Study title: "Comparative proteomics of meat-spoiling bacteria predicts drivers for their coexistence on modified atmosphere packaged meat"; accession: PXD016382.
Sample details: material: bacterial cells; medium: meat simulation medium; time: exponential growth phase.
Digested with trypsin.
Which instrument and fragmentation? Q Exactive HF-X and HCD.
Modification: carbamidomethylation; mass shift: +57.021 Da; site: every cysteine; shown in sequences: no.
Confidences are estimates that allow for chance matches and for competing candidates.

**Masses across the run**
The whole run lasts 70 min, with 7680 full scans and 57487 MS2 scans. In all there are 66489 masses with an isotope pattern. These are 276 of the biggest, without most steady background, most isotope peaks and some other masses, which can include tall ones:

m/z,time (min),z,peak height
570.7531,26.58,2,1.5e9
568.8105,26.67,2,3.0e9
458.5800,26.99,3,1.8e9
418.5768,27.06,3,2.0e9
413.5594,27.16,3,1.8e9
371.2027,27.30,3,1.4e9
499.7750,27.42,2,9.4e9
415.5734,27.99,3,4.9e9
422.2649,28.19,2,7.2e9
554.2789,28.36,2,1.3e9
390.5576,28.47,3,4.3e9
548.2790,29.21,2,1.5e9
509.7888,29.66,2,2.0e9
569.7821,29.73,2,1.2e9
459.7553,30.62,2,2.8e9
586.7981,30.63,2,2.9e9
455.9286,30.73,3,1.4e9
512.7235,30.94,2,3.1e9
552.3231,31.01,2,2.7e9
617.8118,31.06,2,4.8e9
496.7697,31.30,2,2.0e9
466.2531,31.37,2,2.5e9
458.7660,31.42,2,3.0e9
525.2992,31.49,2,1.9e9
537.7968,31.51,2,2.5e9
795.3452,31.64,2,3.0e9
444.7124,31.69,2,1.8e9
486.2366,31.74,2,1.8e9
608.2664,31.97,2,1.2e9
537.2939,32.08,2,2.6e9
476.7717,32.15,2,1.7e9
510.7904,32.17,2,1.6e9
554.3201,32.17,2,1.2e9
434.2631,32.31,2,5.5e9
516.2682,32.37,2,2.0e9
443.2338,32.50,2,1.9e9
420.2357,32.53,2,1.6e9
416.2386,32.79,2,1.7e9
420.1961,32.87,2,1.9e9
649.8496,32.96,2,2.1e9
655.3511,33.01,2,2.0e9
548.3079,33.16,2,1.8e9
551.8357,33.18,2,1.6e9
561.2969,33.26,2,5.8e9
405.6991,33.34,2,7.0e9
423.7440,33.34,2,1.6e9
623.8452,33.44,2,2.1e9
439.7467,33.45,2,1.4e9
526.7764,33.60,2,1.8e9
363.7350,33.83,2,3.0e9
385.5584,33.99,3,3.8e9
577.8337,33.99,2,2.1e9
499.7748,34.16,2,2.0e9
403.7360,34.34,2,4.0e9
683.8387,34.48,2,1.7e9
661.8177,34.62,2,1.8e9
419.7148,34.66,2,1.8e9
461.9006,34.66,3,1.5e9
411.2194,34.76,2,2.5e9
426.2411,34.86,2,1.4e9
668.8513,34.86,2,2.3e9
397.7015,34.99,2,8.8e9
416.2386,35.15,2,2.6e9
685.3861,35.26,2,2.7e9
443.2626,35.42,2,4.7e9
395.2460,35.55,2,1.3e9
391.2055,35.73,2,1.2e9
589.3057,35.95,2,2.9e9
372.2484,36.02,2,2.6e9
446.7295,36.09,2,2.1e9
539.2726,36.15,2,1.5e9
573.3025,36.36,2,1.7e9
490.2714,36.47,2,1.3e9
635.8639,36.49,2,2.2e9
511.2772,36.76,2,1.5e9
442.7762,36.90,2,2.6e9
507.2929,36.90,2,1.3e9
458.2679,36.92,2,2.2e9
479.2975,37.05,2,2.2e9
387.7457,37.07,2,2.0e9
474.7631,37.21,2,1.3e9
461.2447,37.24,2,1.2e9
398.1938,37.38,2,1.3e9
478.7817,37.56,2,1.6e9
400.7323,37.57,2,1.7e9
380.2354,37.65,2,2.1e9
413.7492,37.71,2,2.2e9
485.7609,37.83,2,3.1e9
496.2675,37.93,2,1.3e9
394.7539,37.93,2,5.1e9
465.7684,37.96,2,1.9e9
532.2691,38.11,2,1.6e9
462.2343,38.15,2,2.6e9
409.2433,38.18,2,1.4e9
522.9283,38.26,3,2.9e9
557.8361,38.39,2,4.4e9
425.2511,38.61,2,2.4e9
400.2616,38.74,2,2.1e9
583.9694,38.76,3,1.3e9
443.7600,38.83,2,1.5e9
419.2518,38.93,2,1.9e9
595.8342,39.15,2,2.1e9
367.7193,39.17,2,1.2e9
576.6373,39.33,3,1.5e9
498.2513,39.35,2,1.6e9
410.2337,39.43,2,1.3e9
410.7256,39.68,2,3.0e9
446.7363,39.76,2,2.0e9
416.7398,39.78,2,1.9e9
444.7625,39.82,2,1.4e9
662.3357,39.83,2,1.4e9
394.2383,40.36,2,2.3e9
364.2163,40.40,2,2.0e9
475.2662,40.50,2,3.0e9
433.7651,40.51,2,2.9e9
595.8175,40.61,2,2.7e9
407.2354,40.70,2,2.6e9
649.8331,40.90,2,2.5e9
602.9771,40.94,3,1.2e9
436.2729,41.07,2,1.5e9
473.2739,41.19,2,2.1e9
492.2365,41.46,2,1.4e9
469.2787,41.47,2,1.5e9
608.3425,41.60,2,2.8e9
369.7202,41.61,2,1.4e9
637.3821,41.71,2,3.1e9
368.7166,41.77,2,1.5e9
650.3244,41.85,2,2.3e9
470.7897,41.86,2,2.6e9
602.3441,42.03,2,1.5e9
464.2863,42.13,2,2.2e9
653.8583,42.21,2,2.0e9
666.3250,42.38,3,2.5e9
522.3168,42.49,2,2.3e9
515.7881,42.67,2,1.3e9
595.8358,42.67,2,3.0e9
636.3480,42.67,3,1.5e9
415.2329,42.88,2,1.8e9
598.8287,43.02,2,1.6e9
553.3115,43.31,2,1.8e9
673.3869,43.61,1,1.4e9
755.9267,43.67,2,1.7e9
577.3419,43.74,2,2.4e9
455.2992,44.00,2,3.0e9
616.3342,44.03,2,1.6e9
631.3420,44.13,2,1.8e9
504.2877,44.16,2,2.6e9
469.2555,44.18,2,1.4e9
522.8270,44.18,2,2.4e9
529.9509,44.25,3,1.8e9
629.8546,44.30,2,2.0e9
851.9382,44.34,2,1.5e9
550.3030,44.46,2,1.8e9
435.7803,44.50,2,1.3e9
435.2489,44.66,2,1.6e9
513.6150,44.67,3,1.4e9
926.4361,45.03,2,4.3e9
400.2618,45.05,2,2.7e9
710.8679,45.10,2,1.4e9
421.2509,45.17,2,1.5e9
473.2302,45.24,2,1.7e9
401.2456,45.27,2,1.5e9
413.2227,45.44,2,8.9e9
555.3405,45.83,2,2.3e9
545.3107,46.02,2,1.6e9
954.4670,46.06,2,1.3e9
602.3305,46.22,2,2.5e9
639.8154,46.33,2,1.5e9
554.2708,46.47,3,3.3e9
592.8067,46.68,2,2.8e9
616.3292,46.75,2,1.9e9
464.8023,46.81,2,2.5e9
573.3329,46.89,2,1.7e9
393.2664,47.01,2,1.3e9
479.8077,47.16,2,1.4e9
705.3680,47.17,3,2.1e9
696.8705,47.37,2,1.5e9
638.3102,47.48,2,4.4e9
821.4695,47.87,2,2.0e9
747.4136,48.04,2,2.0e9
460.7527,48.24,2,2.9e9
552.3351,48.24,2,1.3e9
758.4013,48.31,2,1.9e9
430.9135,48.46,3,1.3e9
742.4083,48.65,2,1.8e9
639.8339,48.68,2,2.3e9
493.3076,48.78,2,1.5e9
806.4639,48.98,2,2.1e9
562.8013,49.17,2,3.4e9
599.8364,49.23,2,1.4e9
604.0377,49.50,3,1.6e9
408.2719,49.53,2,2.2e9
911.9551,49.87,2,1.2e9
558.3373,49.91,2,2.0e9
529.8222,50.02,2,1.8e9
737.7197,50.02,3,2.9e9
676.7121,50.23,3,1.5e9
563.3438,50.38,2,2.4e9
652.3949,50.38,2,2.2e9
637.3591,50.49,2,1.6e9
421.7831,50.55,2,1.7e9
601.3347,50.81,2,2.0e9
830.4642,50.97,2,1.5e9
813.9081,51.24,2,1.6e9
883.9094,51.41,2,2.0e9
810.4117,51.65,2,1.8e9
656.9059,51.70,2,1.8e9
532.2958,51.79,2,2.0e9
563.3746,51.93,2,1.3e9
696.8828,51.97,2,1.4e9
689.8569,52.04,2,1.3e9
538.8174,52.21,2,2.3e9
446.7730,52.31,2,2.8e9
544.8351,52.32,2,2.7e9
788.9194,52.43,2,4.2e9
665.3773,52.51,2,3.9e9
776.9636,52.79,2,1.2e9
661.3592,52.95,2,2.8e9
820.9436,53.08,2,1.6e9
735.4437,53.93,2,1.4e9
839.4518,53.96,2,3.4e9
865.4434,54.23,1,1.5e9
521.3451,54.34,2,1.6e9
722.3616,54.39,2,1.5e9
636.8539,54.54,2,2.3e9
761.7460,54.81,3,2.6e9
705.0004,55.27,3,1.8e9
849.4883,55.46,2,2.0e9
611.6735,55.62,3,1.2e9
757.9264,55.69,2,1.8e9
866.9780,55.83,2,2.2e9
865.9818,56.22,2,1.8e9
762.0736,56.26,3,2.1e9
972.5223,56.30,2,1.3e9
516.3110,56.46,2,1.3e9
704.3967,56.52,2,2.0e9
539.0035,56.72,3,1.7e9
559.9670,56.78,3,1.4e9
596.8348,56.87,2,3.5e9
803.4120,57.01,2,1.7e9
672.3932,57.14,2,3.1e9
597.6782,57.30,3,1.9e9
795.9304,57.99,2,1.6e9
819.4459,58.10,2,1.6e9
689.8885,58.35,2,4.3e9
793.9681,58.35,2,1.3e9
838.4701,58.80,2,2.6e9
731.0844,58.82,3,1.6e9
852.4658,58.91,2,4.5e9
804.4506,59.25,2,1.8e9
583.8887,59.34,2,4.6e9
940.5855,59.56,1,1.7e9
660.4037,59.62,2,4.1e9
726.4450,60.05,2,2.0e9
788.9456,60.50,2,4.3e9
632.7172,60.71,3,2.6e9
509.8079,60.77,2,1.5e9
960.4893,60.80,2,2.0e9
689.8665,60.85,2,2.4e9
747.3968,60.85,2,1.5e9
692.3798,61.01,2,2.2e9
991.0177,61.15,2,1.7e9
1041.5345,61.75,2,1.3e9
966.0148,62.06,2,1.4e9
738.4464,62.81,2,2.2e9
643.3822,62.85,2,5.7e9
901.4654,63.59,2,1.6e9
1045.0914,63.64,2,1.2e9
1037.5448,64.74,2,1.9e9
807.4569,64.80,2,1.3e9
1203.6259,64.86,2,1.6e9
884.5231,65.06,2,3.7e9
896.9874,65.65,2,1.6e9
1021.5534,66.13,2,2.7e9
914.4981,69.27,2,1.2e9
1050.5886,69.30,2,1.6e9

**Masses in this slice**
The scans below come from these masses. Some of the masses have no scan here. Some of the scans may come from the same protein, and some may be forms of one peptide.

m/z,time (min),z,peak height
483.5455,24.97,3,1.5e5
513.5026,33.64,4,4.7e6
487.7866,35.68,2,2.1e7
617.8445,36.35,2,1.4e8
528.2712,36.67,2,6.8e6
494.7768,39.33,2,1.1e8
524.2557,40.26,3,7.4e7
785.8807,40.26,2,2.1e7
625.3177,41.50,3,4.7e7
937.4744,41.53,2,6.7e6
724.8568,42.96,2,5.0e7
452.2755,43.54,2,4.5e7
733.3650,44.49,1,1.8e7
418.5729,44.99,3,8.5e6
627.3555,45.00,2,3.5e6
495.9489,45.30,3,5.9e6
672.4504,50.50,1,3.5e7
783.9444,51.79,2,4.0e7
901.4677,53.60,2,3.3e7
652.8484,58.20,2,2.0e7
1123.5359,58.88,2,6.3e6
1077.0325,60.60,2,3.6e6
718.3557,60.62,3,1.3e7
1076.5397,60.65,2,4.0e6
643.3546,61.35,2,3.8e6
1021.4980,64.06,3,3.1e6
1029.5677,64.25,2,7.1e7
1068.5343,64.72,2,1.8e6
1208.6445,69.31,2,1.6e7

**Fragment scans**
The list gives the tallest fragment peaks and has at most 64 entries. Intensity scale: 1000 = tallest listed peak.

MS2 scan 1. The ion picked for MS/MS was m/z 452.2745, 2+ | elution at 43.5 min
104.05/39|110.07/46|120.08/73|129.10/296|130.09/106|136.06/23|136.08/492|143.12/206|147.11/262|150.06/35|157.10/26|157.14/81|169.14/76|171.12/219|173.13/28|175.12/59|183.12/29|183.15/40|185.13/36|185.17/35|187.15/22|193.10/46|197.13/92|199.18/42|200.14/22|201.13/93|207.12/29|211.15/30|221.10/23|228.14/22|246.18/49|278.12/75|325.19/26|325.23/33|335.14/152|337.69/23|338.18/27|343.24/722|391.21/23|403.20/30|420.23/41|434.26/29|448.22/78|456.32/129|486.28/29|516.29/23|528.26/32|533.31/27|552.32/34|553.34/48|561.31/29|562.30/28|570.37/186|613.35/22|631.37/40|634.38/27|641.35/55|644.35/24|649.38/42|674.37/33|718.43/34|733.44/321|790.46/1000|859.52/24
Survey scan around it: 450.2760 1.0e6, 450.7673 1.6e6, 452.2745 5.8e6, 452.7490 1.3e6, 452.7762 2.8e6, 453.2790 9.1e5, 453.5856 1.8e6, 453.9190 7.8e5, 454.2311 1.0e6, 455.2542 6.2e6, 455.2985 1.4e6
Best candidate: LGYNLPVK
Posterior probability: 0.99
Assignments: 147.11 y1 +K | 246.18 y2 +V | 343.24 y3 +P | 456.32 y4 +L | 570.37 y5 +N | 733.44 y6 +Y | 790.46 y7 +G | 171.12 b2 +LG | 448.22 b4 +YN | 561.31 b5 +L | 129.10 y1-H2O | 130.09 y1-NH3 | 325.23 y3-H2O | 553.34 y5-NH3 | 143.12 a2 | 420.23 a4 | 533.31 a5 | 169.14 int(PV-CO) | 183.15 int(LP-CO) | 193.10 int(GY-CO) | 197.13 int(PV) | 200.14 int(NL-CO) | 211.15 int(LP) | 221.10 int(GY) | 228.14 int(NL) | 278.12 int(YN) | 335.14 int(GYN) | 391.21 int(YNL) | 136.08 Imm-Y

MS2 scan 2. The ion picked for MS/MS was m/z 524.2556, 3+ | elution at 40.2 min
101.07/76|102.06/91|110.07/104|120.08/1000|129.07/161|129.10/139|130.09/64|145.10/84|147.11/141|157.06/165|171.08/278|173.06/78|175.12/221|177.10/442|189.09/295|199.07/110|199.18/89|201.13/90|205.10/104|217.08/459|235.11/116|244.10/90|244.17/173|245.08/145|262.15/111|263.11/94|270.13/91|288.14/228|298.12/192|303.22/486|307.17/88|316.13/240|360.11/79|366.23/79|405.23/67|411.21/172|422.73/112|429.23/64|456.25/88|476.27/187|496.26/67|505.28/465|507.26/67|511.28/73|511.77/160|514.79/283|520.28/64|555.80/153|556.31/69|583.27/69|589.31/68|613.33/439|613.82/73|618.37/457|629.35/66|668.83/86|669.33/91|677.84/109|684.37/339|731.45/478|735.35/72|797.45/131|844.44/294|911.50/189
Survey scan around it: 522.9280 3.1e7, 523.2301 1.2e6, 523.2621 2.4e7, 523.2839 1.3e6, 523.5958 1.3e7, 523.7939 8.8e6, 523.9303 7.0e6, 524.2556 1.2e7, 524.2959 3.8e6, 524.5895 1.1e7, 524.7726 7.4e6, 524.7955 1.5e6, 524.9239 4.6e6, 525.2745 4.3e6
Best candidate: TDEDAQNLAHAMVR
Posterior probability: 0.99
Assignments: 175.12 y1 +R | 405.23 y3 +MV | 476.27 y4 +A | 613.33 y5 +H | 307.17 y5 2+ | 684.37 y6 +A | 797.45 y7 +L | 911.50 y8 +N | 456.25 y8 2+ | 520.28 y9 2+ +Q | 555.80 y10 2+ +A | 677.84 y12 2+ +ED | 735.35 y13 2+ +D | 217.08 b2 +TD | 511.77 y9-NH3 2+ | 668.83 y12-H2O 2+ | 669.33 y12-NH3 2+ | 199.07 b2-H2O | 189.09 a2 | 360.11 int(DED) | 101.07 Imm-Q | 102.06 Imm-E | 110.07 Imm-H

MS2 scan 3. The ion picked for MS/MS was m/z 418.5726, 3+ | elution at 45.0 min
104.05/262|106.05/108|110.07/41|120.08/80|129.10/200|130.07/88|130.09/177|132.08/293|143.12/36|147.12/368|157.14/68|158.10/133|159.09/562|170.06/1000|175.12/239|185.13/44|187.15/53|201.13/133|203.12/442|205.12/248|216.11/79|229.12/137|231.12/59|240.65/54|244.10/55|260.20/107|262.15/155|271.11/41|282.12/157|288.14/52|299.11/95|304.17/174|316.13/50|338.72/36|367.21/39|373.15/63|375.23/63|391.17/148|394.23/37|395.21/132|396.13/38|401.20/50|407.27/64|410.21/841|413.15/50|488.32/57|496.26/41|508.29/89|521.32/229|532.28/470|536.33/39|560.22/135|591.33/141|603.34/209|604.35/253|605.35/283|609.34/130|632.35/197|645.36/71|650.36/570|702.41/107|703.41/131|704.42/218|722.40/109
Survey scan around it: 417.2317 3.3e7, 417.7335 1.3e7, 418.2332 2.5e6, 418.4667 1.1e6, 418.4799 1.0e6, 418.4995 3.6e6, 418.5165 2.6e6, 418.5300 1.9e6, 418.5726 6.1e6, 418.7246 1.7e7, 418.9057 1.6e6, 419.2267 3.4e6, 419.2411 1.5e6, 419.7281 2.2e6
Best candidate: SGHILTLDIER
Posterior probability: 0.90
Assignments: 175.12 y1 +R | 304.17 y2 +E | 532.28 y4 +DI | 645.36 y5 +L | 282.12 b3 +SGH | 395.21 b4 +I | 508.29 b5 +L | 609.34 b6 +T | 591.33 b6-H2O | 704.42 b7-H2O | 367.21 a4 | 110.07 Imm-H
Apparently also in the isolation window: MVDLLDK, 2+, precursor 417.23. Ions: 147.12 y1 | 231.12 b2 | 262.15 y2 | 375.23 y3 | 488.32 y4 | 603.34 y5 | 702.41 y6

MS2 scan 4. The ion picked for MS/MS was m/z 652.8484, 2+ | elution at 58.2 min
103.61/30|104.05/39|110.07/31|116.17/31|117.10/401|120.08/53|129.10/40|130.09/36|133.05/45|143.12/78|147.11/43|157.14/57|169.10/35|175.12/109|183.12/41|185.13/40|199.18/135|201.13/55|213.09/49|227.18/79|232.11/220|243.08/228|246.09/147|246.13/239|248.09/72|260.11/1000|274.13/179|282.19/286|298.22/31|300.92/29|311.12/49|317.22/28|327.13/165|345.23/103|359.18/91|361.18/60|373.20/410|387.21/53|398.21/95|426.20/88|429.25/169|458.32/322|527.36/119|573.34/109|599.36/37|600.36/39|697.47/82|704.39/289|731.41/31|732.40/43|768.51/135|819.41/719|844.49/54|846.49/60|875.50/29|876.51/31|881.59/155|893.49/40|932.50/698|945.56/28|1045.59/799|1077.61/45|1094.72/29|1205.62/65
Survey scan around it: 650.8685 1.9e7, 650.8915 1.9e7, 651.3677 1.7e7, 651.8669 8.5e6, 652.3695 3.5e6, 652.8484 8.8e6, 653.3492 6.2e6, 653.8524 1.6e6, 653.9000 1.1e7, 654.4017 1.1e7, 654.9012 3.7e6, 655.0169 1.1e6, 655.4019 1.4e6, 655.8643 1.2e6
Best candidate: VCLIDMDIGLR
Posterior probability: 0.99
Assignments: 175.12 y1 +R | 345.23 y3 +GL | 458.32 y4 +I | 573.34 y5 +D | 704.39 y6 +M | 819.41 y7 +D | 932.50 y8 +I | 1045.59 y9 +L | 1205.62 y10 +C | 260.11 b2 +VC | 373.20 b3 +L | 232.11 a2 | 199.18 int(LI-CO) | 227.18 int(LI) | 246.13 int(CL-CO) | 274.13 int(CL) | 387.21 int(CLI) | 104.05 Imm-M | 133.05 Imm-C(cam)

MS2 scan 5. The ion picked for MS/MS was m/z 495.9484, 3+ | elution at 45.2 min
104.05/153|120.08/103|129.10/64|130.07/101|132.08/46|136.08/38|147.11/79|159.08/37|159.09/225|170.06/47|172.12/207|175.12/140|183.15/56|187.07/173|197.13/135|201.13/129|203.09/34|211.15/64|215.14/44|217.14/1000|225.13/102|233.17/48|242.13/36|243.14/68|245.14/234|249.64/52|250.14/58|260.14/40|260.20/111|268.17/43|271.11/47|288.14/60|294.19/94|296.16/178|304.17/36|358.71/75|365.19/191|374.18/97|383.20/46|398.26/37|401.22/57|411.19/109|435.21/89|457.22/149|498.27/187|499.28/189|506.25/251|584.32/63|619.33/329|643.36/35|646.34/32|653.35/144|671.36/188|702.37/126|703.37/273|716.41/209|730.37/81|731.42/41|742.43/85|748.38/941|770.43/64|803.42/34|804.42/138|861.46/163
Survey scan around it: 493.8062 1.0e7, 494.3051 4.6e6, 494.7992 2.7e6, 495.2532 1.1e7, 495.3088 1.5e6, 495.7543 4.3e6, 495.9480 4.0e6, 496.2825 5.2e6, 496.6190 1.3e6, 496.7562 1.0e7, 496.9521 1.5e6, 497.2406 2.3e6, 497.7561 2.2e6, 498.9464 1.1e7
Best candidate: RIQGESVPLMDIK
Posterior probability: 0.90
Assignments: 147.11 y1 +K | 260.20 y2 +I | 716.41 y6 | 358.71 y6 2+ | 398.26 b3 +RIQ | 584.32 b5 +GE | 671.36 b6 +S | 770.43 b7 +V | 129.10 y1-H2O | 653.35 b6-H2O | 643.36 a6 | 742.43 a7 | 104.05 Imm-M
Apparently also in the isolation window: MIELAMER, 2+, precursor 496.76. Ions: 175.12 y1 | 245.14 b2 | 304.17 y2 | 374.18 b3 | 435.21 y3 | 506.25 y4 | 619.33 y5 | 748.38 y6 | 861.46 y7

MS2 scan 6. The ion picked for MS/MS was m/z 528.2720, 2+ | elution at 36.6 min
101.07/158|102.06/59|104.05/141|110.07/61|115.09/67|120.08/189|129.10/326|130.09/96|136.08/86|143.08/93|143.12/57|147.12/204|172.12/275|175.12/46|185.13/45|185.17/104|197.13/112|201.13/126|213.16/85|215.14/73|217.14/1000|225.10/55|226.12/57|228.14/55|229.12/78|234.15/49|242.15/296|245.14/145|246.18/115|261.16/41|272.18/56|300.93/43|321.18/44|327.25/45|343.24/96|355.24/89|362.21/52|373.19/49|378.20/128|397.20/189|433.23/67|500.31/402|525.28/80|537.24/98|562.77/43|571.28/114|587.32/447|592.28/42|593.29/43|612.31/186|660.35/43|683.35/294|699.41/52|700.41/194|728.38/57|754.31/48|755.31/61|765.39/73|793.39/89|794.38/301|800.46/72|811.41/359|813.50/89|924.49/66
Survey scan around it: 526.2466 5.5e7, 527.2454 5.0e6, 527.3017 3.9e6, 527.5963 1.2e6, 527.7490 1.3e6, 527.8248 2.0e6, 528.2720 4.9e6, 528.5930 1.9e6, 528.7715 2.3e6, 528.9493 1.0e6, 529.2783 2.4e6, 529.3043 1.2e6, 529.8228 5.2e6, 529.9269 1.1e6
Best candidate: MIQASFGSSK
Posterior probability: 0.99
Assignments: 147.12 y1 +K | 234.15 y2 +S | 321.18 y3 +S | 378.20 y4 +G | 525.28 y5 +F | 612.31 y6 +S | 683.35 y7 +A | 811.41 y8 +Q | 924.49 y9 +I | 245.14 b2 +MI | 373.19 b3 +Q | 129.10 y1-H2O | 130.09 y1-NH3 | 793.39 y8-H2O | 794.38 y8-NH3 | 397.20 y8-H2O 2+ | 217.14 a2 | 242.15 int(IQ) | 101.07 Imm-Q | 104.05 Imm-M | 120.08 Imm-F

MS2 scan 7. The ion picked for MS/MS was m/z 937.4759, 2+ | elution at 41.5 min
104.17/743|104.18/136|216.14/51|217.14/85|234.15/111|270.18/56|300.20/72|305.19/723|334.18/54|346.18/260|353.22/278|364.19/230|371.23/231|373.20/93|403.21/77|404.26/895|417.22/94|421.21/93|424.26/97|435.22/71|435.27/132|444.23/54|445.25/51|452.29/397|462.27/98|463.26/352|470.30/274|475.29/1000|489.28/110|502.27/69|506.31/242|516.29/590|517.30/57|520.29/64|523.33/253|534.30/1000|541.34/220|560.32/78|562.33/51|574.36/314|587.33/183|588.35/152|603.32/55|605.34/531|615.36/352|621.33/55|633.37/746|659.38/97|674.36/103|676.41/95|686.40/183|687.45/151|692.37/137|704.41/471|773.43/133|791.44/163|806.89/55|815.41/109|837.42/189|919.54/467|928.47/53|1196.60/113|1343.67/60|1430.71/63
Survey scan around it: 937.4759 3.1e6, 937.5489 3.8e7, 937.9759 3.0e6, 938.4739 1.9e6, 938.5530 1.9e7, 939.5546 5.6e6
Against scan 6, the neutral mass is about 818.41 Da heavier. Recurring here: that scan's b3. Moved by the same mass: that scan's y4 to 1196.60 (y11 here), y5 to 1343.67 (y12 here), y6 to 1430.71 (y13 here).
Best candidate: MIQASFGSSKPYDVTSR
Posterior probability: 0.90
Assignments: 462.27 y4 | 837.42 y7 +PYD | 1196.60 y11 | 1343.67 y12 +F | 1430.71 y13 +S | 815.41 y15 2+ +QA | 373.20 b3 +MIQ | 444.23 b4 +A | 806.89 b15 2+ | 346.18 y3-NH3 | 445.25 y4-NH3 | 217.14 a2 | 928.47 precursor-H2O 2+

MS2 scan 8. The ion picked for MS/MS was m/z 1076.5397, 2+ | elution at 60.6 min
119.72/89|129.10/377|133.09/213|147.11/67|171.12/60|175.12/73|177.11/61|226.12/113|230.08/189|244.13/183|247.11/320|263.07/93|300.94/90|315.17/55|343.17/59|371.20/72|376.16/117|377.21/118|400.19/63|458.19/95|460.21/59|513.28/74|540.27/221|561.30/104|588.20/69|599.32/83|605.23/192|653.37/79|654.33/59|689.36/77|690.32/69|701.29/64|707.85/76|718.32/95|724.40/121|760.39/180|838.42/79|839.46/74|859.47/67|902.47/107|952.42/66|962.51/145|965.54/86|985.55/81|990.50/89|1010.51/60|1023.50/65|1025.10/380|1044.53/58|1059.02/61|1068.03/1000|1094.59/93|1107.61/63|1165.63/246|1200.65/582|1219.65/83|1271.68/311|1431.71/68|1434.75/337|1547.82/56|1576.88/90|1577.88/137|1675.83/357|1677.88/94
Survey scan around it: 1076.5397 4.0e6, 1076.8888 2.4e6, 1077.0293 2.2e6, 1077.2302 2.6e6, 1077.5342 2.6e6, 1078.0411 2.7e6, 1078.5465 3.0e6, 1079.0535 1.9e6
Best candidate: DNIDM[+15.9949]IYAPIMVAQGELDK
Posterior probability: 0.99
Assignments: 147.11 y1 +K | 561.30 y5 | 689.36 y6 +Q | 760.39 y7 +A | 859.47 y8 +V | 990.50 y9 +M | 1200.65 y11 +PI | 1271.68 y12 +A | 1434.75 y13 +Y | 1547.82 y14 +I | 230.08 b2 +DN | 343.17 b3 +I | 458.19 b4 +D | 605.23 b5 +M[+15.9949] | 718.32 b6 +I | 952.42 b8 +YA | 129.10 y1-H2O | 244.13 y2-H2O | 1010.51 y18-NH3 2+ | 588.20 b5-NH3 | 701.29 b6-NH3 | 315.17 a3 | 690.32 a6 | 1044.53 precursor-CH4SO 2+ | 1068.03 precursor-NH3 2+ | 171.12 int(VA) | 263.07 int(DM[+15.9949]) | 376.16 int(IDM[+15.9949])

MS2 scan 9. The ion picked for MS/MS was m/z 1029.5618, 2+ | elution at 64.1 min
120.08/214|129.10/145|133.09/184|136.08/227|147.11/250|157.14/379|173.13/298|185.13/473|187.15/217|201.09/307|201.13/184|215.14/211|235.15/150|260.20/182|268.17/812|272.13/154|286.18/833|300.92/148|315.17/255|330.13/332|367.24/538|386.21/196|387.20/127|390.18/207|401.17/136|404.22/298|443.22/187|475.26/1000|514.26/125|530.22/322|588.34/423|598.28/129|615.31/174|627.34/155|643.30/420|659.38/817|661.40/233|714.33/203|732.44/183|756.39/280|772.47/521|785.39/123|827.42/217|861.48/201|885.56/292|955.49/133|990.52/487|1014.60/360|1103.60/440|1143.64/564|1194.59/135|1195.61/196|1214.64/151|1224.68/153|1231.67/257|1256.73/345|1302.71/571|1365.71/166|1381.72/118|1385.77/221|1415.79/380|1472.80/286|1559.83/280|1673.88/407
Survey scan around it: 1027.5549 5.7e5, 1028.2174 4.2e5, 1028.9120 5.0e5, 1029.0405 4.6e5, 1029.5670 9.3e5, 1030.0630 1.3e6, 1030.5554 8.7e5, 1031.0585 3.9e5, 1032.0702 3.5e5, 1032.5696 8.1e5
Best candidate: AITVNSSELEEIIALAQEK
Posterior probability: 0.90
Assignments: 147.11 y1 +K | 404.22 y3 +QE | 475.26 y4 +A | 588.34 y5 +L | 659.38 y6 +A | 772.47 y7 +I | 885.56 y8 +I | 1014.60 y9 +E | 1143.64 y10 +E | 1256.73 y11 +L | 1385.77 y12 +E | 1472.80 y13 +S | 1559.83 y14 +S | 1673.88 y15 +N | 185.13 b2 +AI | 286.18 b3 +T | 129.10 y1-H2O | 386.21 y3-H2O | 387.20 y3-NH3 | 268.17 b3-H2O | 367.24 b4-H2O | 785.39 b8-NH3 | 1381.72 b13-H2O | 157.14 a2 | 173.13 int(TV-CO) | 187.15 int(IT-CO) | 201.13 int(TV) | 215.14 int(IT) | 315.17 int(TVN)

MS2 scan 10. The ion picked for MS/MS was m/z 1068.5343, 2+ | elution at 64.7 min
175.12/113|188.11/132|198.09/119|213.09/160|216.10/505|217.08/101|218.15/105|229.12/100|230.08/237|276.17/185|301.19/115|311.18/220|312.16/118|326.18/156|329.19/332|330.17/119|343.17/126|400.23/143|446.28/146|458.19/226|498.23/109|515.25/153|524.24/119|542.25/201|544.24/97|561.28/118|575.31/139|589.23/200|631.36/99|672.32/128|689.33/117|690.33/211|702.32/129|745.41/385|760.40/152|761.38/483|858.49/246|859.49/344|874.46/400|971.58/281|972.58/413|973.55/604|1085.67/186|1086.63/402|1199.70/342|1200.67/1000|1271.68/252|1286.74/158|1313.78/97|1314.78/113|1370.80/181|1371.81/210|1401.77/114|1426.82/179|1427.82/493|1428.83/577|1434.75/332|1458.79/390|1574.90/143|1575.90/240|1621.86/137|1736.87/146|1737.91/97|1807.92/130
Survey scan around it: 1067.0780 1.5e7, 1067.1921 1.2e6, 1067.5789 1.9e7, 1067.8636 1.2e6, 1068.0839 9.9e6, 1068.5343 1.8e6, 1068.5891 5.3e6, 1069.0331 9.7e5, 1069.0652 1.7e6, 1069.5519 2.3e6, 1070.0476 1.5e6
Relative to scan 8, the neutral mass is about 16.01 Da lighter. Shared peaks include that scan's b2, b3, b4, y7, y12 and y13. Shifted by that mass: scan 8's b5 to 589.23, b6 to 702.32.
Best candidate: DNIDMIYAPIMVAQGELDK
Posterior probability: 0.90
Assignments: 760.40 y7 | 1271.68 y12 | 1434.75 y13 +Y | 230.08 b2 +DN | 343.17 b3 +I | 458.19 b4 +D | 589.23 b5 +M | 702.32 b6 +I | 672.32 y6-NH3
Apparently also in the isolation window: NTLADYGDSLIVIADDEIAK, 2+, precursor 1068.55. Ions: 216.10 b2 | 218.15 y2 | 329.19 b3 | 400.23 b4 | 515.25 b5 | 575.31 y5 | 690.33 y6 | 761.38 y7 | 874.46 y8 | 1199.70 y11 | 1286.74 y12 | 1401.77 y13 | 1458.79 y14 | 1621.86 y15 | 1736.87 y16 | 1807.92 y17

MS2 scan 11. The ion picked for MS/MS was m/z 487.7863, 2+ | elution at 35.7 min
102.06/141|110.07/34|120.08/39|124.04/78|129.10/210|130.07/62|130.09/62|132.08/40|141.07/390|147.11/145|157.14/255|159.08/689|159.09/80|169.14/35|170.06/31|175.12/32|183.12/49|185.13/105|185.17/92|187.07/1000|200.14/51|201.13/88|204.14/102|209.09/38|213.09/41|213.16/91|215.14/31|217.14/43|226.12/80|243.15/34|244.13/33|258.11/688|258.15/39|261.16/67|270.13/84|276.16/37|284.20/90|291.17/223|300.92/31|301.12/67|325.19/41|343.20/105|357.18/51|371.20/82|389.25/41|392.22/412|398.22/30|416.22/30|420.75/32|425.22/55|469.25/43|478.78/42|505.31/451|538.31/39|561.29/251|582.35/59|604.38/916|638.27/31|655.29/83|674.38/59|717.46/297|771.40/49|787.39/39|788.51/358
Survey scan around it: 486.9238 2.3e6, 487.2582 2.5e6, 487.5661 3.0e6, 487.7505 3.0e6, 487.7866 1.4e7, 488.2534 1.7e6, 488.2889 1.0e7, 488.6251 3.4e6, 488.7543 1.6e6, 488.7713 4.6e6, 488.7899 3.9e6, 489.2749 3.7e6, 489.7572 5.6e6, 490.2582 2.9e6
Best candidate: GEAIVITSGK
Posterior probability: 0.99
Assignments: 147.11 y1 +K | 204.14 y2 +G | 291.17 y3 +S | 392.22 y4 +T | 505.31 y5 +I | 604.38 y6 +V | 717.46 y7 +I | 187.07 b2 +GE | 258.11 b3 +A | 371.20 b4 +I | 129.10 y1-H2O | 130.09 y1-NH3 | 159.08 a2 | 343.20 a4 | 478.78 precursor-H2O 2+ | 157.14 int(AI-CO) | 185.13 int(AI) | 185.17 int(IV-CO) | 213.16 int(IV) | 215.14 int(IT) | 284.20 int(AIV) | 102.06 Imm-E

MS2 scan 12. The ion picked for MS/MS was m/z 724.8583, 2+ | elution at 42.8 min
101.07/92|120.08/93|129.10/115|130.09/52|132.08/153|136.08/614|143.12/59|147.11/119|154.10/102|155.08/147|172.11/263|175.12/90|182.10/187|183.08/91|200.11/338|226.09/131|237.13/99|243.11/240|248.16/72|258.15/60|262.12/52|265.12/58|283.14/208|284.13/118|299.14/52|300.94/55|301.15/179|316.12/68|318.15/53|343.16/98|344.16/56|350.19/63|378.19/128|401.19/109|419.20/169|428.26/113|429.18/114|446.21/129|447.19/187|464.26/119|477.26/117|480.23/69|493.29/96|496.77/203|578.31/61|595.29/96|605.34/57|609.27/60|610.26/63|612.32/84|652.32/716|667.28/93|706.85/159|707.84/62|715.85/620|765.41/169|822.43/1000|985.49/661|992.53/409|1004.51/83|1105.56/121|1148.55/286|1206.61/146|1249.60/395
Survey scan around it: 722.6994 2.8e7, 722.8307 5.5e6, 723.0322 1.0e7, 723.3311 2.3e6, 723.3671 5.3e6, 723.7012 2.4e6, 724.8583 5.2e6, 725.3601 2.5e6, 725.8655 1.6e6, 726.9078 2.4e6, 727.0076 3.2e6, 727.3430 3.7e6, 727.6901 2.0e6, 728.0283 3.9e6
Best candidate: QATYYGIGMSTTR
Posterior probability: 0.99
Assignments: 175.12 y1 +R | 464.26 y4 +STT | 595.29 y5 +M | 652.32 y6 +G | 765.41 y7 +I | 822.43 y8 +G | 985.49 y9 +Y | 1148.55 y10 +Y | 1249.60 y11 +T | 200.11 b2 +QA | 301.15 b3 +T | 318.15 y6-NH3 2+ | 182.10 b2-H2O | 183.08 b2-NH3 | 283.14 b3-H2O | 284.13 b3-NH3 | 446.21 b4-H2O | 447.19 b4-NH3 | 609.27 b5-H2O | 610.26 b5-NH3 | 667.28 b6-NH3 | 101.07 a1 | 172.11 a2 | 715.85 precursor-H2O 2+ | 237.13 int(TY-CO) | 265.12 int(TY) | 136.08 Imm-Y

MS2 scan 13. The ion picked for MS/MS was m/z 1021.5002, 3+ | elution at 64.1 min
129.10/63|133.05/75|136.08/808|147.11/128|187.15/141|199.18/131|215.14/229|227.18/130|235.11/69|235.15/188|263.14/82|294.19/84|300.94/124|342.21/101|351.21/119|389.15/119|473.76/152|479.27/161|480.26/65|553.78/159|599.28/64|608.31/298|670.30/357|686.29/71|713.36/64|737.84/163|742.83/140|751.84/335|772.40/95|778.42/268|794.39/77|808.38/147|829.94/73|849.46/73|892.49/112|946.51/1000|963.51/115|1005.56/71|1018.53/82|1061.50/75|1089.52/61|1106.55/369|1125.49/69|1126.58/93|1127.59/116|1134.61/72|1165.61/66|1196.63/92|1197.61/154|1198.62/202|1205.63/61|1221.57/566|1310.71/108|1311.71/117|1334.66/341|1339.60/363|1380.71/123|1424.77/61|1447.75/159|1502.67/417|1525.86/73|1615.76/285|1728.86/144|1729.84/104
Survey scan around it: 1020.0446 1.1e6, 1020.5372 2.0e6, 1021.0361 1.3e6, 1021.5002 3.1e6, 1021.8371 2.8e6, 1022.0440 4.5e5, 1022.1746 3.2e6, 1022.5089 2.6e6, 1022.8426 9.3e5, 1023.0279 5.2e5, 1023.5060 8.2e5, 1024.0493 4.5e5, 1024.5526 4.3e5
Best candidate: TLIDSMREDYDYIILDCPAGIEQGFK
Posterior probability: 0.99
Assignments: 147.11 y1 +K | 294.19 y2 +F | 351.21 y3 +G | 479.27 y4 +Q | 608.31 y5 +E | 778.42 y7 +GI | 849.46 y8 +A | 946.51 y9 +P | 473.76 y9 2+ | 1106.55 y10 +C | 553.78 y10 2+ | 1221.57 y11 +D | 1334.66 y12 +L | 1447.75 y13 +I | 215.14 b2 +TL | 1061.50 b9 | 1339.60 b11 +YD | 670.30 b11 2+ | 1502.67 b12 +Y | 751.84 b12 2+ | 1615.76 b13 +I | 808.38 b13 2+ | 129.10 y1-H2O | 1089.52 y10-NH3 | 742.83 b12-H2O 2+ | 187.15 a2 | 199.18 int(LI-CO) | 227.18 int(LI) | 342.21 int(LID) | 389.15 int(LDC) | 133.05 Imm-C(cam) | 136.08 Imm-Y

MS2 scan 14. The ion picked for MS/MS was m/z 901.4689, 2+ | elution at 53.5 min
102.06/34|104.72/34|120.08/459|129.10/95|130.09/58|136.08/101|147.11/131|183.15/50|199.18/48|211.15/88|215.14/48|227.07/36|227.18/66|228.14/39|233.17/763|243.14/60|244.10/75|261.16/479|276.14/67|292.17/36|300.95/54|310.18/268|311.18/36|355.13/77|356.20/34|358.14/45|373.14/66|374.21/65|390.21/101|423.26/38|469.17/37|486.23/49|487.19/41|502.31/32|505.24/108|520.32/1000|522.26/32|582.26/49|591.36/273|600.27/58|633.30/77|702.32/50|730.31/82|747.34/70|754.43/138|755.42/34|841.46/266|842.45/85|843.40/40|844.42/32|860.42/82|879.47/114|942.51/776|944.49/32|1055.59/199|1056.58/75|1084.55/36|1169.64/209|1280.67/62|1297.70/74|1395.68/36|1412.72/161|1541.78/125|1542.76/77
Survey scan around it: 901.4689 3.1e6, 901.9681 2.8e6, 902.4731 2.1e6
Best candidate: FLEDQNITSYAPLYK
Posterior probability: 0.99
Assignments: 147.11 y1 +K | 310.18 y2 +Y | 423.26 y3 +L | 520.32 y4 +P | 591.36 y5 +A | 754.43 y6 +Y | 841.46 y7 +S | 942.51 y8 +T | 1055.59 y9 +I | 1169.64 y10 +N | 1297.70 y11 +Q | 1412.72 y12 +D | 1541.78 y13 +E | 261.16 b2 +FL | 390.21 b3 +E | 505.24 b4 +D | 633.30 b5 +Q | 747.34 b6 +N | 860.42 b7 +I | 129.10 y1-H2O | 130.09 y1-NH3 | 292.17 y2-H2O | 502.31 y4-H2O | 1280.67 y11-NH3 | 730.31 b6-NH3 | 843.40 b7-NH3 | 233.17 a2 | 183.15 int(PL-CO) | 211.15 int(PL) | 215.14 int(IT) | 228.14 int(NI) | 243.14 int(LE) | 244.10 int(DQ) | 355.13 int(EDQ-H2O) | 356.20 int(QNI) | 358.14 int(DQN) | 373.14 int(EDQ) | 374.21 int(PLY) | 487.19 int(EDQN) | 102.06 Imm-E | 120.08 Imm-F | 136.08 Imm-Y

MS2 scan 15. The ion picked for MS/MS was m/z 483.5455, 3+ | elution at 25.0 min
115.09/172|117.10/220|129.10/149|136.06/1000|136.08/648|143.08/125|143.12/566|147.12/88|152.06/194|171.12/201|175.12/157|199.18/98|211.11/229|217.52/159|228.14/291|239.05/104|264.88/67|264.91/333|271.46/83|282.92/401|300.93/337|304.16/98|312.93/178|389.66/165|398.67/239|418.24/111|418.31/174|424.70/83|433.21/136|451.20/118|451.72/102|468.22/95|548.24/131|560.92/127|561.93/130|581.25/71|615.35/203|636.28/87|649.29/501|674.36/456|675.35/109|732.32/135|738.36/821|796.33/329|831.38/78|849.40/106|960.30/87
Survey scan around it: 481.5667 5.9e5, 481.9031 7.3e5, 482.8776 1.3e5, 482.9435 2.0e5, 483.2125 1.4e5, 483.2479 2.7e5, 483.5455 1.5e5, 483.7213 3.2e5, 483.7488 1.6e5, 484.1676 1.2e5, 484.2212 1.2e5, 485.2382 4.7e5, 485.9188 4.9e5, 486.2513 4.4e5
Best candidate: [+42.0106]-M[+15.9949]DKDTFSDFER
Posterior probability: 0.85
Next best: something unlisted - 0.15
Assignments: 175.12 y1 +R | 304.16 y2 +E | 796.33 b6 | 398.67 b6 2+ | 732.32 b6-CH4SO | 389.66 b6-H2O 2+

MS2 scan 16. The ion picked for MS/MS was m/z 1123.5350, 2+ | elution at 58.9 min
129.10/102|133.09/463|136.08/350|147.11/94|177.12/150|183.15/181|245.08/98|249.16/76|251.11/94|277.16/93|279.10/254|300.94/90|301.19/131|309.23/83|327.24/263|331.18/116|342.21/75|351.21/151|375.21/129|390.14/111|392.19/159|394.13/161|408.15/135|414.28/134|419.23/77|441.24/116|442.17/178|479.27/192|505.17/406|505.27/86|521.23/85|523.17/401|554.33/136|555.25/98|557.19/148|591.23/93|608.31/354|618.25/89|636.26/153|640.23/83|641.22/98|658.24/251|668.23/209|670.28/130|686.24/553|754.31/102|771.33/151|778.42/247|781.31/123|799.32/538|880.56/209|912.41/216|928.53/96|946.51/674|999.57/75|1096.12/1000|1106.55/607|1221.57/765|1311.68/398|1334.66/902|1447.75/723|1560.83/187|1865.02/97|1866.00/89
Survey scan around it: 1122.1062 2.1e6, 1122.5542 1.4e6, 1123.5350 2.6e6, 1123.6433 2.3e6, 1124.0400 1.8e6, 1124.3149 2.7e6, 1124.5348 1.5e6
Relative to scan 13, this peptide measures about 816.42 Da lighter. The peaks in common include that scan's y4, y5, y7, y9, y10, y11, y12 and y13. Moved by the same mass: that scan's b9 to 245.08 (b2 here), b11 to 523.17 (b4 here), b12 to 686.24 (b5 here), b13 to 799.32 (b6 here).
Best candidate: EDYDYIILDCPAGIEQGFK
Posterior probability: 0.99
Assignments: 147.11 y1 +K | 351.21 y3 +GF | 479.27 y4 +Q | 608.31 y5 +E | 778.42 y7 +GI | 946.51 y9 +PA | 1106.55 y10 +C | 1221.57 y11 +D | 1334.66 y12 +L | 1447.75 y13 +I | 1560.83 y14 +I | 245.08 b2 +ED | 408.15 b3 +Y | 523.17 b4 +D | 686.24 b5 +Y | 799.32 b6 +I | 912.41 b7 +I | 129.10 y1-H2O | 277.16 y2-NH3 | 390.14 b3-H2O | 505.17 b4-H2O | 668.23 b5-H2O | 781.31 b6-H2O | 658.24 a5 | 771.33 a6 | 251.11 int(DY-CO) | 279.10 int(DY) | 342.21 int(ILD) | 392.19 int(DYI) | 394.13 int(DYD) | 442.17 int(YDY) | 505.27 int(DYII) | 555.25 int(YDYI) | 557.19 int(DYDY) | 136.08 Imm-Y

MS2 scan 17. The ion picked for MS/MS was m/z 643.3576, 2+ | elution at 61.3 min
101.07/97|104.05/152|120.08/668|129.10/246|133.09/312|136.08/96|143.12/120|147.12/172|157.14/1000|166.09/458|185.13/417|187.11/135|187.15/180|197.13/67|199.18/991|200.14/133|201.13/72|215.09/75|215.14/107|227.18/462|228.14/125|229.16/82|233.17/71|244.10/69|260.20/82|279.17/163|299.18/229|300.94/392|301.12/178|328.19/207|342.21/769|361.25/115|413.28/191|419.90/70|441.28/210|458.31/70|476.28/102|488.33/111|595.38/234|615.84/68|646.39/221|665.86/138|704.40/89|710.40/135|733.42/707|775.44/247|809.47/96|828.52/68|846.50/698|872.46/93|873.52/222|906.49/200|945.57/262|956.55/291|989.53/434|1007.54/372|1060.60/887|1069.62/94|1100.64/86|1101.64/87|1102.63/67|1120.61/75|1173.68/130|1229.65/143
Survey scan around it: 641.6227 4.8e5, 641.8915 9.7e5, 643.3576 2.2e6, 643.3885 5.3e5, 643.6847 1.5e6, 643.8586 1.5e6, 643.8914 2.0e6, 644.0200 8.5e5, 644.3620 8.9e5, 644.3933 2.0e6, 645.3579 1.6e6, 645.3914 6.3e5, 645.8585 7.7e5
Best candidate: KLFVSEAMTIF
Posterior probability: 0.99
Assignments: 166.09 y1 +F | 279.17 y2 +I | 488.33 b4 | 704.40 b6 +SE | 775.44 b7 +A | 906.49 b8 +M | 1007.54 b9 +T | 1120.61 b10 +I | 989.53 b9-H2O | 1102.63 b10-H2O | 104.05 Imm-M | 120.08 Imm-F

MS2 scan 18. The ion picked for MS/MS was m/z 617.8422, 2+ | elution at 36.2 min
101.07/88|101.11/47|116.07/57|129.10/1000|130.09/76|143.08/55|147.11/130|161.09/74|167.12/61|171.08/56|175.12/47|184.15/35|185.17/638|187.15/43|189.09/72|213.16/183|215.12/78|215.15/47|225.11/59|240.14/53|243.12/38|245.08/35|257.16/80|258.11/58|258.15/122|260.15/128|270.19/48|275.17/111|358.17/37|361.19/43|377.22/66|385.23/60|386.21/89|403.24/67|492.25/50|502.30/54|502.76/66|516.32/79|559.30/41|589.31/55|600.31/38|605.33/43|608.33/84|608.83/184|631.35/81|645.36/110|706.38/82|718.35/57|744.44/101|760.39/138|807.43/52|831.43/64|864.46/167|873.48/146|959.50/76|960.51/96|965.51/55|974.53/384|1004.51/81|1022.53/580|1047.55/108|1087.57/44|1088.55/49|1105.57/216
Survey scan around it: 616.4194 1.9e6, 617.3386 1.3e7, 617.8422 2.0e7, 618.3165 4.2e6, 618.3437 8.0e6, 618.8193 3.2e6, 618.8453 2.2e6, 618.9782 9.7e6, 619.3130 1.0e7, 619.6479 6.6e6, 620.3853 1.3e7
Best candidate: VIGTGTTLDTTR
Posterior probability: 0.99
Assignments: 175.12 y1 +R | 377.22 y3 +TT | 492.25 y4 +D | 605.33 y5 +L | 706.38 y6 +T | 807.43 y7 +T | 864.46 y8 +G | 965.51 y9 +T | 1022.53 y10 +G | 213.16 b2 +VI | 270.19 b3 +G | 1004.51 y10-H2O | 502.76 y10-H2O 2+ | 559.30 y11-H2O 2+ | 185.17 a2
Apparently also in the isolation window: KMTLDELQQK, 2+, precursor 617.34. Ions: 147.11 y1 | 260.15 b2 | 275.17 y2 | 361.19 b3 | 403.24 y3 | 516.32 y4 | 589.31 b5 | 645.36 y5 | 718.35 b6 | 760.39 y6 | 873.48 y7 | 959.50 b8 | 974.53 y8 | 1087.57 b9 | 1105.57 y9

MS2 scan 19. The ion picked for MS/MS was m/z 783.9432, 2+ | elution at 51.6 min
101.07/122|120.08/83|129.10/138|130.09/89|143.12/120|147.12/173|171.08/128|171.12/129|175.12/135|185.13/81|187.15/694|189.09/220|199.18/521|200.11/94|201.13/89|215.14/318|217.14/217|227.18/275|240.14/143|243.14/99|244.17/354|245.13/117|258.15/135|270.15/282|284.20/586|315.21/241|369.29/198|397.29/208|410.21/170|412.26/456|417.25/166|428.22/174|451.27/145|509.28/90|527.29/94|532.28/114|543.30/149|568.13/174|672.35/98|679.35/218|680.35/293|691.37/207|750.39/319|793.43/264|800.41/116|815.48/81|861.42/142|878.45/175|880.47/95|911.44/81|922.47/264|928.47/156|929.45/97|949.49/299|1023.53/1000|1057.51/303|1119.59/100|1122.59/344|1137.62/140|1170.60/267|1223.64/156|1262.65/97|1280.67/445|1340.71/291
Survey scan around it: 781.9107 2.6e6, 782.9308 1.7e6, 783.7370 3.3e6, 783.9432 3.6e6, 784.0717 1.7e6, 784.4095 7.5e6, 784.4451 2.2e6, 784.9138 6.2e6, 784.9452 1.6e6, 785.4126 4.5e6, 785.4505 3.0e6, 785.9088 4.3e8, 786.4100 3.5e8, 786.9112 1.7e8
Best candidate: IIGLLEQQEMPAPK
Posterior probability: 0.99
Assignments: 147.12 y1 +K | 244.17 y2 +P | 315.21 y3 +A | 412.26 y4 +P | 543.30 y5 +M | 672.35 y6 +E | 800.41 y7 +Q | 928.47 y8 +Q | 1057.51 y9 +E | 1170.60 y10 +L | 1340.71 y12 +GL | 227.18 b2 +II | 284.20 b3 +G | 397.29 b4 +L | 129.10 y1-H2O | 130.09 y1-NH3 | 911.44 y8-NH3 | 1137.62 b10-H2O | 199.18 a2 | 369.29 a4 | 101.07 Imm-Q
Apparently also in the isolation window: TIEDKEEINASGLAQAFDNGVK, 3+, precursor 783.74. Ions: 215.14 b2 | 417.25 y4 | 532.28 y5 | 679.35 y6 | 750.39 y7 | 878.45 y8 | 949.49 y9 | 1119.59 y11

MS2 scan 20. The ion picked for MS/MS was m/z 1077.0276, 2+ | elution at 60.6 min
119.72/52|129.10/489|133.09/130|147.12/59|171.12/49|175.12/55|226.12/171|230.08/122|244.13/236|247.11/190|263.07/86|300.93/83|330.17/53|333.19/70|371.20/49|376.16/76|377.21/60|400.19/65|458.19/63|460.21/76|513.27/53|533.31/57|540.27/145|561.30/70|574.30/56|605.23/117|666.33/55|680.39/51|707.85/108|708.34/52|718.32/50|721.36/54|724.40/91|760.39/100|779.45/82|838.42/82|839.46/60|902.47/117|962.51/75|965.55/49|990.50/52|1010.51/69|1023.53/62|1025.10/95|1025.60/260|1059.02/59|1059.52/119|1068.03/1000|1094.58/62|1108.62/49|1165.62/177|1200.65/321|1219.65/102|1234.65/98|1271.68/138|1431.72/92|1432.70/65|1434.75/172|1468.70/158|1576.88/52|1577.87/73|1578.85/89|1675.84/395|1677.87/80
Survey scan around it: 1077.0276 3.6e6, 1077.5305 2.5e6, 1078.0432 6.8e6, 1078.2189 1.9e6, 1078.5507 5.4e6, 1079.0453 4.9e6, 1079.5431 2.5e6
Best candidate: DNIDM[+15.9949]IYAPIMVAQGELDK selected as M+1
Posterior probability: 0.90
Assignments: 147.12 y1 +K | 561.30 y5 | 760.39 y7 +AQ | 990.50 y9 +MV | 1200.65 y11 +PI | 1271.68 y12 +A | 1434.75 y13 +Y | 230.08 b2 +DN | 458.19 b4 +ID | 605.23 b5 +M[+15.9949] | 718.32 b6 +I | 129.10 y1-H2O | 244.13 y2-H2O | 1010.51 y18-NH3 2+ | 1068.03 precursor-NH3 2+ | 376.16 int(IDM[+15.9949])

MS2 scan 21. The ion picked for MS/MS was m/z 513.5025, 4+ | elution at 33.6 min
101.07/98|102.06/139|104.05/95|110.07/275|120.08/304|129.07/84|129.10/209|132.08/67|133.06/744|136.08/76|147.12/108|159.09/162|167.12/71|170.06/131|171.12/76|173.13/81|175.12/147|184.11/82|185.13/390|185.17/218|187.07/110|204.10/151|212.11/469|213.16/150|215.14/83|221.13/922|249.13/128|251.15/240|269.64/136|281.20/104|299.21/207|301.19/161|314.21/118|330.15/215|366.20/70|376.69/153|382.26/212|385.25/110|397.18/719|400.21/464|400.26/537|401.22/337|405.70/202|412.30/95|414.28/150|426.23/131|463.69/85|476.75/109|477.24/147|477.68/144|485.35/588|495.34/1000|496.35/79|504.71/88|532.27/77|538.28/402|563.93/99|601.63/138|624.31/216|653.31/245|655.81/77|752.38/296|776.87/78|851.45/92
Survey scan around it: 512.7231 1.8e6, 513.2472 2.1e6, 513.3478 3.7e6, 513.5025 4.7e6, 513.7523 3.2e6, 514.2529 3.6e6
Best candidate: TFLHNQGGDETVVDHPER
Posterior probability: 0.99
Assignments: 175.12 y1 +R | 401.22 y3 +PE | 538.28 y4 +H | 269.64 y4 2+ | 653.31 y5 +D | 752.38 y6 +V | 376.69 y6 2+ | 851.45 y7 +V | 426.23 y7 2+ | 476.75 y8 2+ +T | 655.81 y12 2+ | 776.87 y14 2+ +NQ | 563.93 y15 3+ +H | 601.63 y16 3+ +L | 249.13 b2 +TF | 532.27 y9-H2O 2+ | 221.13 a2 | 101.07 Imm-Q | 102.06 Imm-E | 110.07 Imm-H | 120.08 Imm-F

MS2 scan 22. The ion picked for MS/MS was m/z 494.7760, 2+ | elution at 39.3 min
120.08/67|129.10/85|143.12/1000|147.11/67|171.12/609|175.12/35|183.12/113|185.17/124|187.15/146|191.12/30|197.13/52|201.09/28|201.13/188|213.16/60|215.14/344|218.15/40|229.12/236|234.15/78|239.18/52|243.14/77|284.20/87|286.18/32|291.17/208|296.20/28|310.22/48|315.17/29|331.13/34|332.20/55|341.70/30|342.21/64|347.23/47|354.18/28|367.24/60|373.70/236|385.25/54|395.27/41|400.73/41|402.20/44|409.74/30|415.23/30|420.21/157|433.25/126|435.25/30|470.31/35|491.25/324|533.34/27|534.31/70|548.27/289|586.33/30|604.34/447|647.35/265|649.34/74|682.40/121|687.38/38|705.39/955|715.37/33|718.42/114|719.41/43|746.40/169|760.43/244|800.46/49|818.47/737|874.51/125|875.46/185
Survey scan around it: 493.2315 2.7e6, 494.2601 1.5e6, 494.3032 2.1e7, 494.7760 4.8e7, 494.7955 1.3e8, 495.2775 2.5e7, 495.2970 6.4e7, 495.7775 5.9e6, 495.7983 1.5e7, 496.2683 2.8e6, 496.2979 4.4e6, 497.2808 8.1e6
Best candidate: LDLVDTNAK
Posterior probability: 0.99
Assignments: 147.11 y1 +K | 218.15 y2 +A | 332.20 y3 +N | 433.25 y4 +T | 548.27 y5 +D | 647.35 y6 +V | 760.43 y7 +L | 875.46 y8 +D | 229.12 b2 +LD | 342.21 b3 +L | 129.10 y1-H2O | 315.17 y3-NH3 | 201.13 a2
Apparently also in the isolation window: AVITLAEGSK, 2+, precursor 494.79. Ions: 171.12 b2 | 234.15 y2 | 284.20 b3 | 291.17 y3 | 385.25 b4 | 420.21 y4 | 491.25 y5 | 604.34 y6 | 705.39 y7 | 818.47 y8

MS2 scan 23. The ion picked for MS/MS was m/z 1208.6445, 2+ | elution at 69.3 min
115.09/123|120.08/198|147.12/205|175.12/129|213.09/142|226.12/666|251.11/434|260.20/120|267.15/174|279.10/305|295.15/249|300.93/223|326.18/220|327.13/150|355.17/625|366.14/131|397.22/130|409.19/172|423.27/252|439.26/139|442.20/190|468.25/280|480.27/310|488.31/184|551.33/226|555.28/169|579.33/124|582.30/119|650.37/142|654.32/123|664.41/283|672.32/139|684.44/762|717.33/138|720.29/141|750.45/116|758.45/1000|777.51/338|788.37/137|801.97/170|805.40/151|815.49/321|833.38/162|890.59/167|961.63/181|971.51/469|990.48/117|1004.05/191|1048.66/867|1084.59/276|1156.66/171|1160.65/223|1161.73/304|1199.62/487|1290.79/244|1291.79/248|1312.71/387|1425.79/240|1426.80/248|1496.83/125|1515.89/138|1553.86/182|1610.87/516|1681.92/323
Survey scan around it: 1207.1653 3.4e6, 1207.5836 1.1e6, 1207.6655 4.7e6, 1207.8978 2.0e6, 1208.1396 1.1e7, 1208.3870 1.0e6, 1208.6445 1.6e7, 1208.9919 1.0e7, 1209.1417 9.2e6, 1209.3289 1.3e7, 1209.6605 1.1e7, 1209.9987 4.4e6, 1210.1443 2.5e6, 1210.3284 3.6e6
Best candidate: FFNPDLAGGALLDIGTYAVSFAR selected as M+1
Posterior probability: 0.99
Assignments: 175.12 y1 +R | 480.27 y4 +SFA | 579.33 y5 +V | 650.37 y6 +A | 971.51 y9 +GTY | 1084.59 y10 +I | 1199.62 y11 +D | 1312.71 y12 +L | 1425.79 y13 +L | 1496.83 y14 +A | 1553.86 y15 +G | 1610.87 y16 +G | 1681.92 y17 +A | 1004.05 y20 2+ +PDL | 295.15 b2 +FF | 409.19 b3 +N | 805.40 b7 | 990.48 b10 +GGA | 717.33 b6-NH3 | 788.37 b7-NH3 | 267.15 a2 | 326.18 int(PDL) | 327.13 int(NPD) | 397.22 int(PDLA) | 120.08 Imm-F | 1426.80 y13 iso1

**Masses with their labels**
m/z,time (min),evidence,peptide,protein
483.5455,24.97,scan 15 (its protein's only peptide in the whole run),[+42.0106]-M[+15.9949]DKDTFSDFER,DUF1801 domain-containing protein (A0A9Q3XT74) (rests on one peptide)
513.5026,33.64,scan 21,TFLHNQGGDETVVDHPER,pdp
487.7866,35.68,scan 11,GEAIVITSGK,minD
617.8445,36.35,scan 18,VIGTGTTLDTTR,lctE
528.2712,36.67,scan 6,MIQASFGSSK,"Putative oxidoreductase, NAD-binding domain protein (A0A2X0S8Z2)"
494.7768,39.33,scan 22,LDLVDTNAK,lctE
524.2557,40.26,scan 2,TDEDAQNLAHAMVR,pdp
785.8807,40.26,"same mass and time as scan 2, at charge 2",TDEDAQNLAHAMVR,pdp
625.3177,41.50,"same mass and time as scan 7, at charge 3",MIQASFGSSKPYDVTSR,"Putative oxidoreductase, NAD-binding domain protein (A0A2X0S8Z2)"
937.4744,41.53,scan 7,MIQASFGSSKPYDVTSR,"Putative oxidoreductase, NAD-binding domain protein (A0A2X0S8Z2)"
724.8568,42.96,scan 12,QATYYGIGMSTTR,lctE
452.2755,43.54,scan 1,LGYNLPVK,Carboxylesterase (A0A1D2LWU7)
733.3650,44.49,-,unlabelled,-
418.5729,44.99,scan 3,SGHILTLDIER,Carboxylesterase (A0A1D2LWU7)
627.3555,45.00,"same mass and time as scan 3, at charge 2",SGHILTLDIER,Carboxylesterase (A0A1D2LWU7)
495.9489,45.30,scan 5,RIQGESVPLMDIK,minD
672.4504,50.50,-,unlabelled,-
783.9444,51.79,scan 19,IIGLLEQQEMPAPK,minD
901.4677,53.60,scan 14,FLEDQNITSYAPLYK,Carboxylesterase (A0A1D2LWU7)
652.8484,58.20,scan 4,VCLIDMDIGLR,minD
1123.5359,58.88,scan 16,EDYDYIILDCPAGIEQGFK,minD
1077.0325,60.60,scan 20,DNIDM[+15.9949]IYAPIMVAQGELDK selected as M+1,Carboxylesterase (A0A1D2LWU7)
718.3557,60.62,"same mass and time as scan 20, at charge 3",DNIDM[+15.9949]IYAPIMVAQGELDK selected as M+1,Carboxylesterase (A0A1D2LWU7)
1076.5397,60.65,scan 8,DNIDM[+15.9949]IYAPIMVAQGELDK,Carboxylesterase (A0A1D2LWU7)
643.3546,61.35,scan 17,KLFVSEAMTIF,"Putative oxidoreductase, NAD-binding domain protein (A0A2X0S8Z2)"
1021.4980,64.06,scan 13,TLIDSMREDYDYIILDCPAGIEQGFK,minD
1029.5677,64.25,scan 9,AITVNSSELEEIIALAQEK,"Putative oxidoreductase, NAD-binding domain protein (A0A2X0S8Z2)"
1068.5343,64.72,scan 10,DNIDMIYAPIMVAQGELDK,Carboxylesterase (A0A1D2LWU7)
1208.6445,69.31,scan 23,FFNPDLAGGALLDIGTYAVSFAR selected as M+1,"Putative oxidoreductase, NAD-binding domain protein (A0A2X0S8Z2)"

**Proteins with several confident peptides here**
- Scans 1, 3, 8, 10, 14 and 20: 4 peptides of Carboxylesterase (CNY62_07980, A0A1D2LWU7). These scans cover residues 37-51, 102-109, 175-193 and 220-230 of its 248 residues.
- Scans 2 and 21: 2 peptides of Pyrimidine-nucleoside phosphorylase (pdp, A0A2X0QIN5). These scans cover residues 210-223 and 311-328 of its 433 residues.
- Scans 4, 5, 11, 13, 16 and 19: 6 peptides of Septum site-determining protein MinD (minD, A0A1D2KDS7). These scans cover residues 2-11, 34-44, 105-130, 156-169 and 237-249 of its 264 residues.
- Scans 6, 7, 9, 17 and 23: 5 peptides of Putative oxidoreductase, NAD-binding domain protein (BTBSAS_40125, A0A2X0S8Z2). These scans cover residues 104-133 and 155-194 of its 331 residues.
- Scans 12, 18 and 22: 3 peptides of L-lactate dehydrogenase (lctE, A0A1D2KFU4). These scans cover residues 92-100, 143-154 and 226-238 of its 310 residues.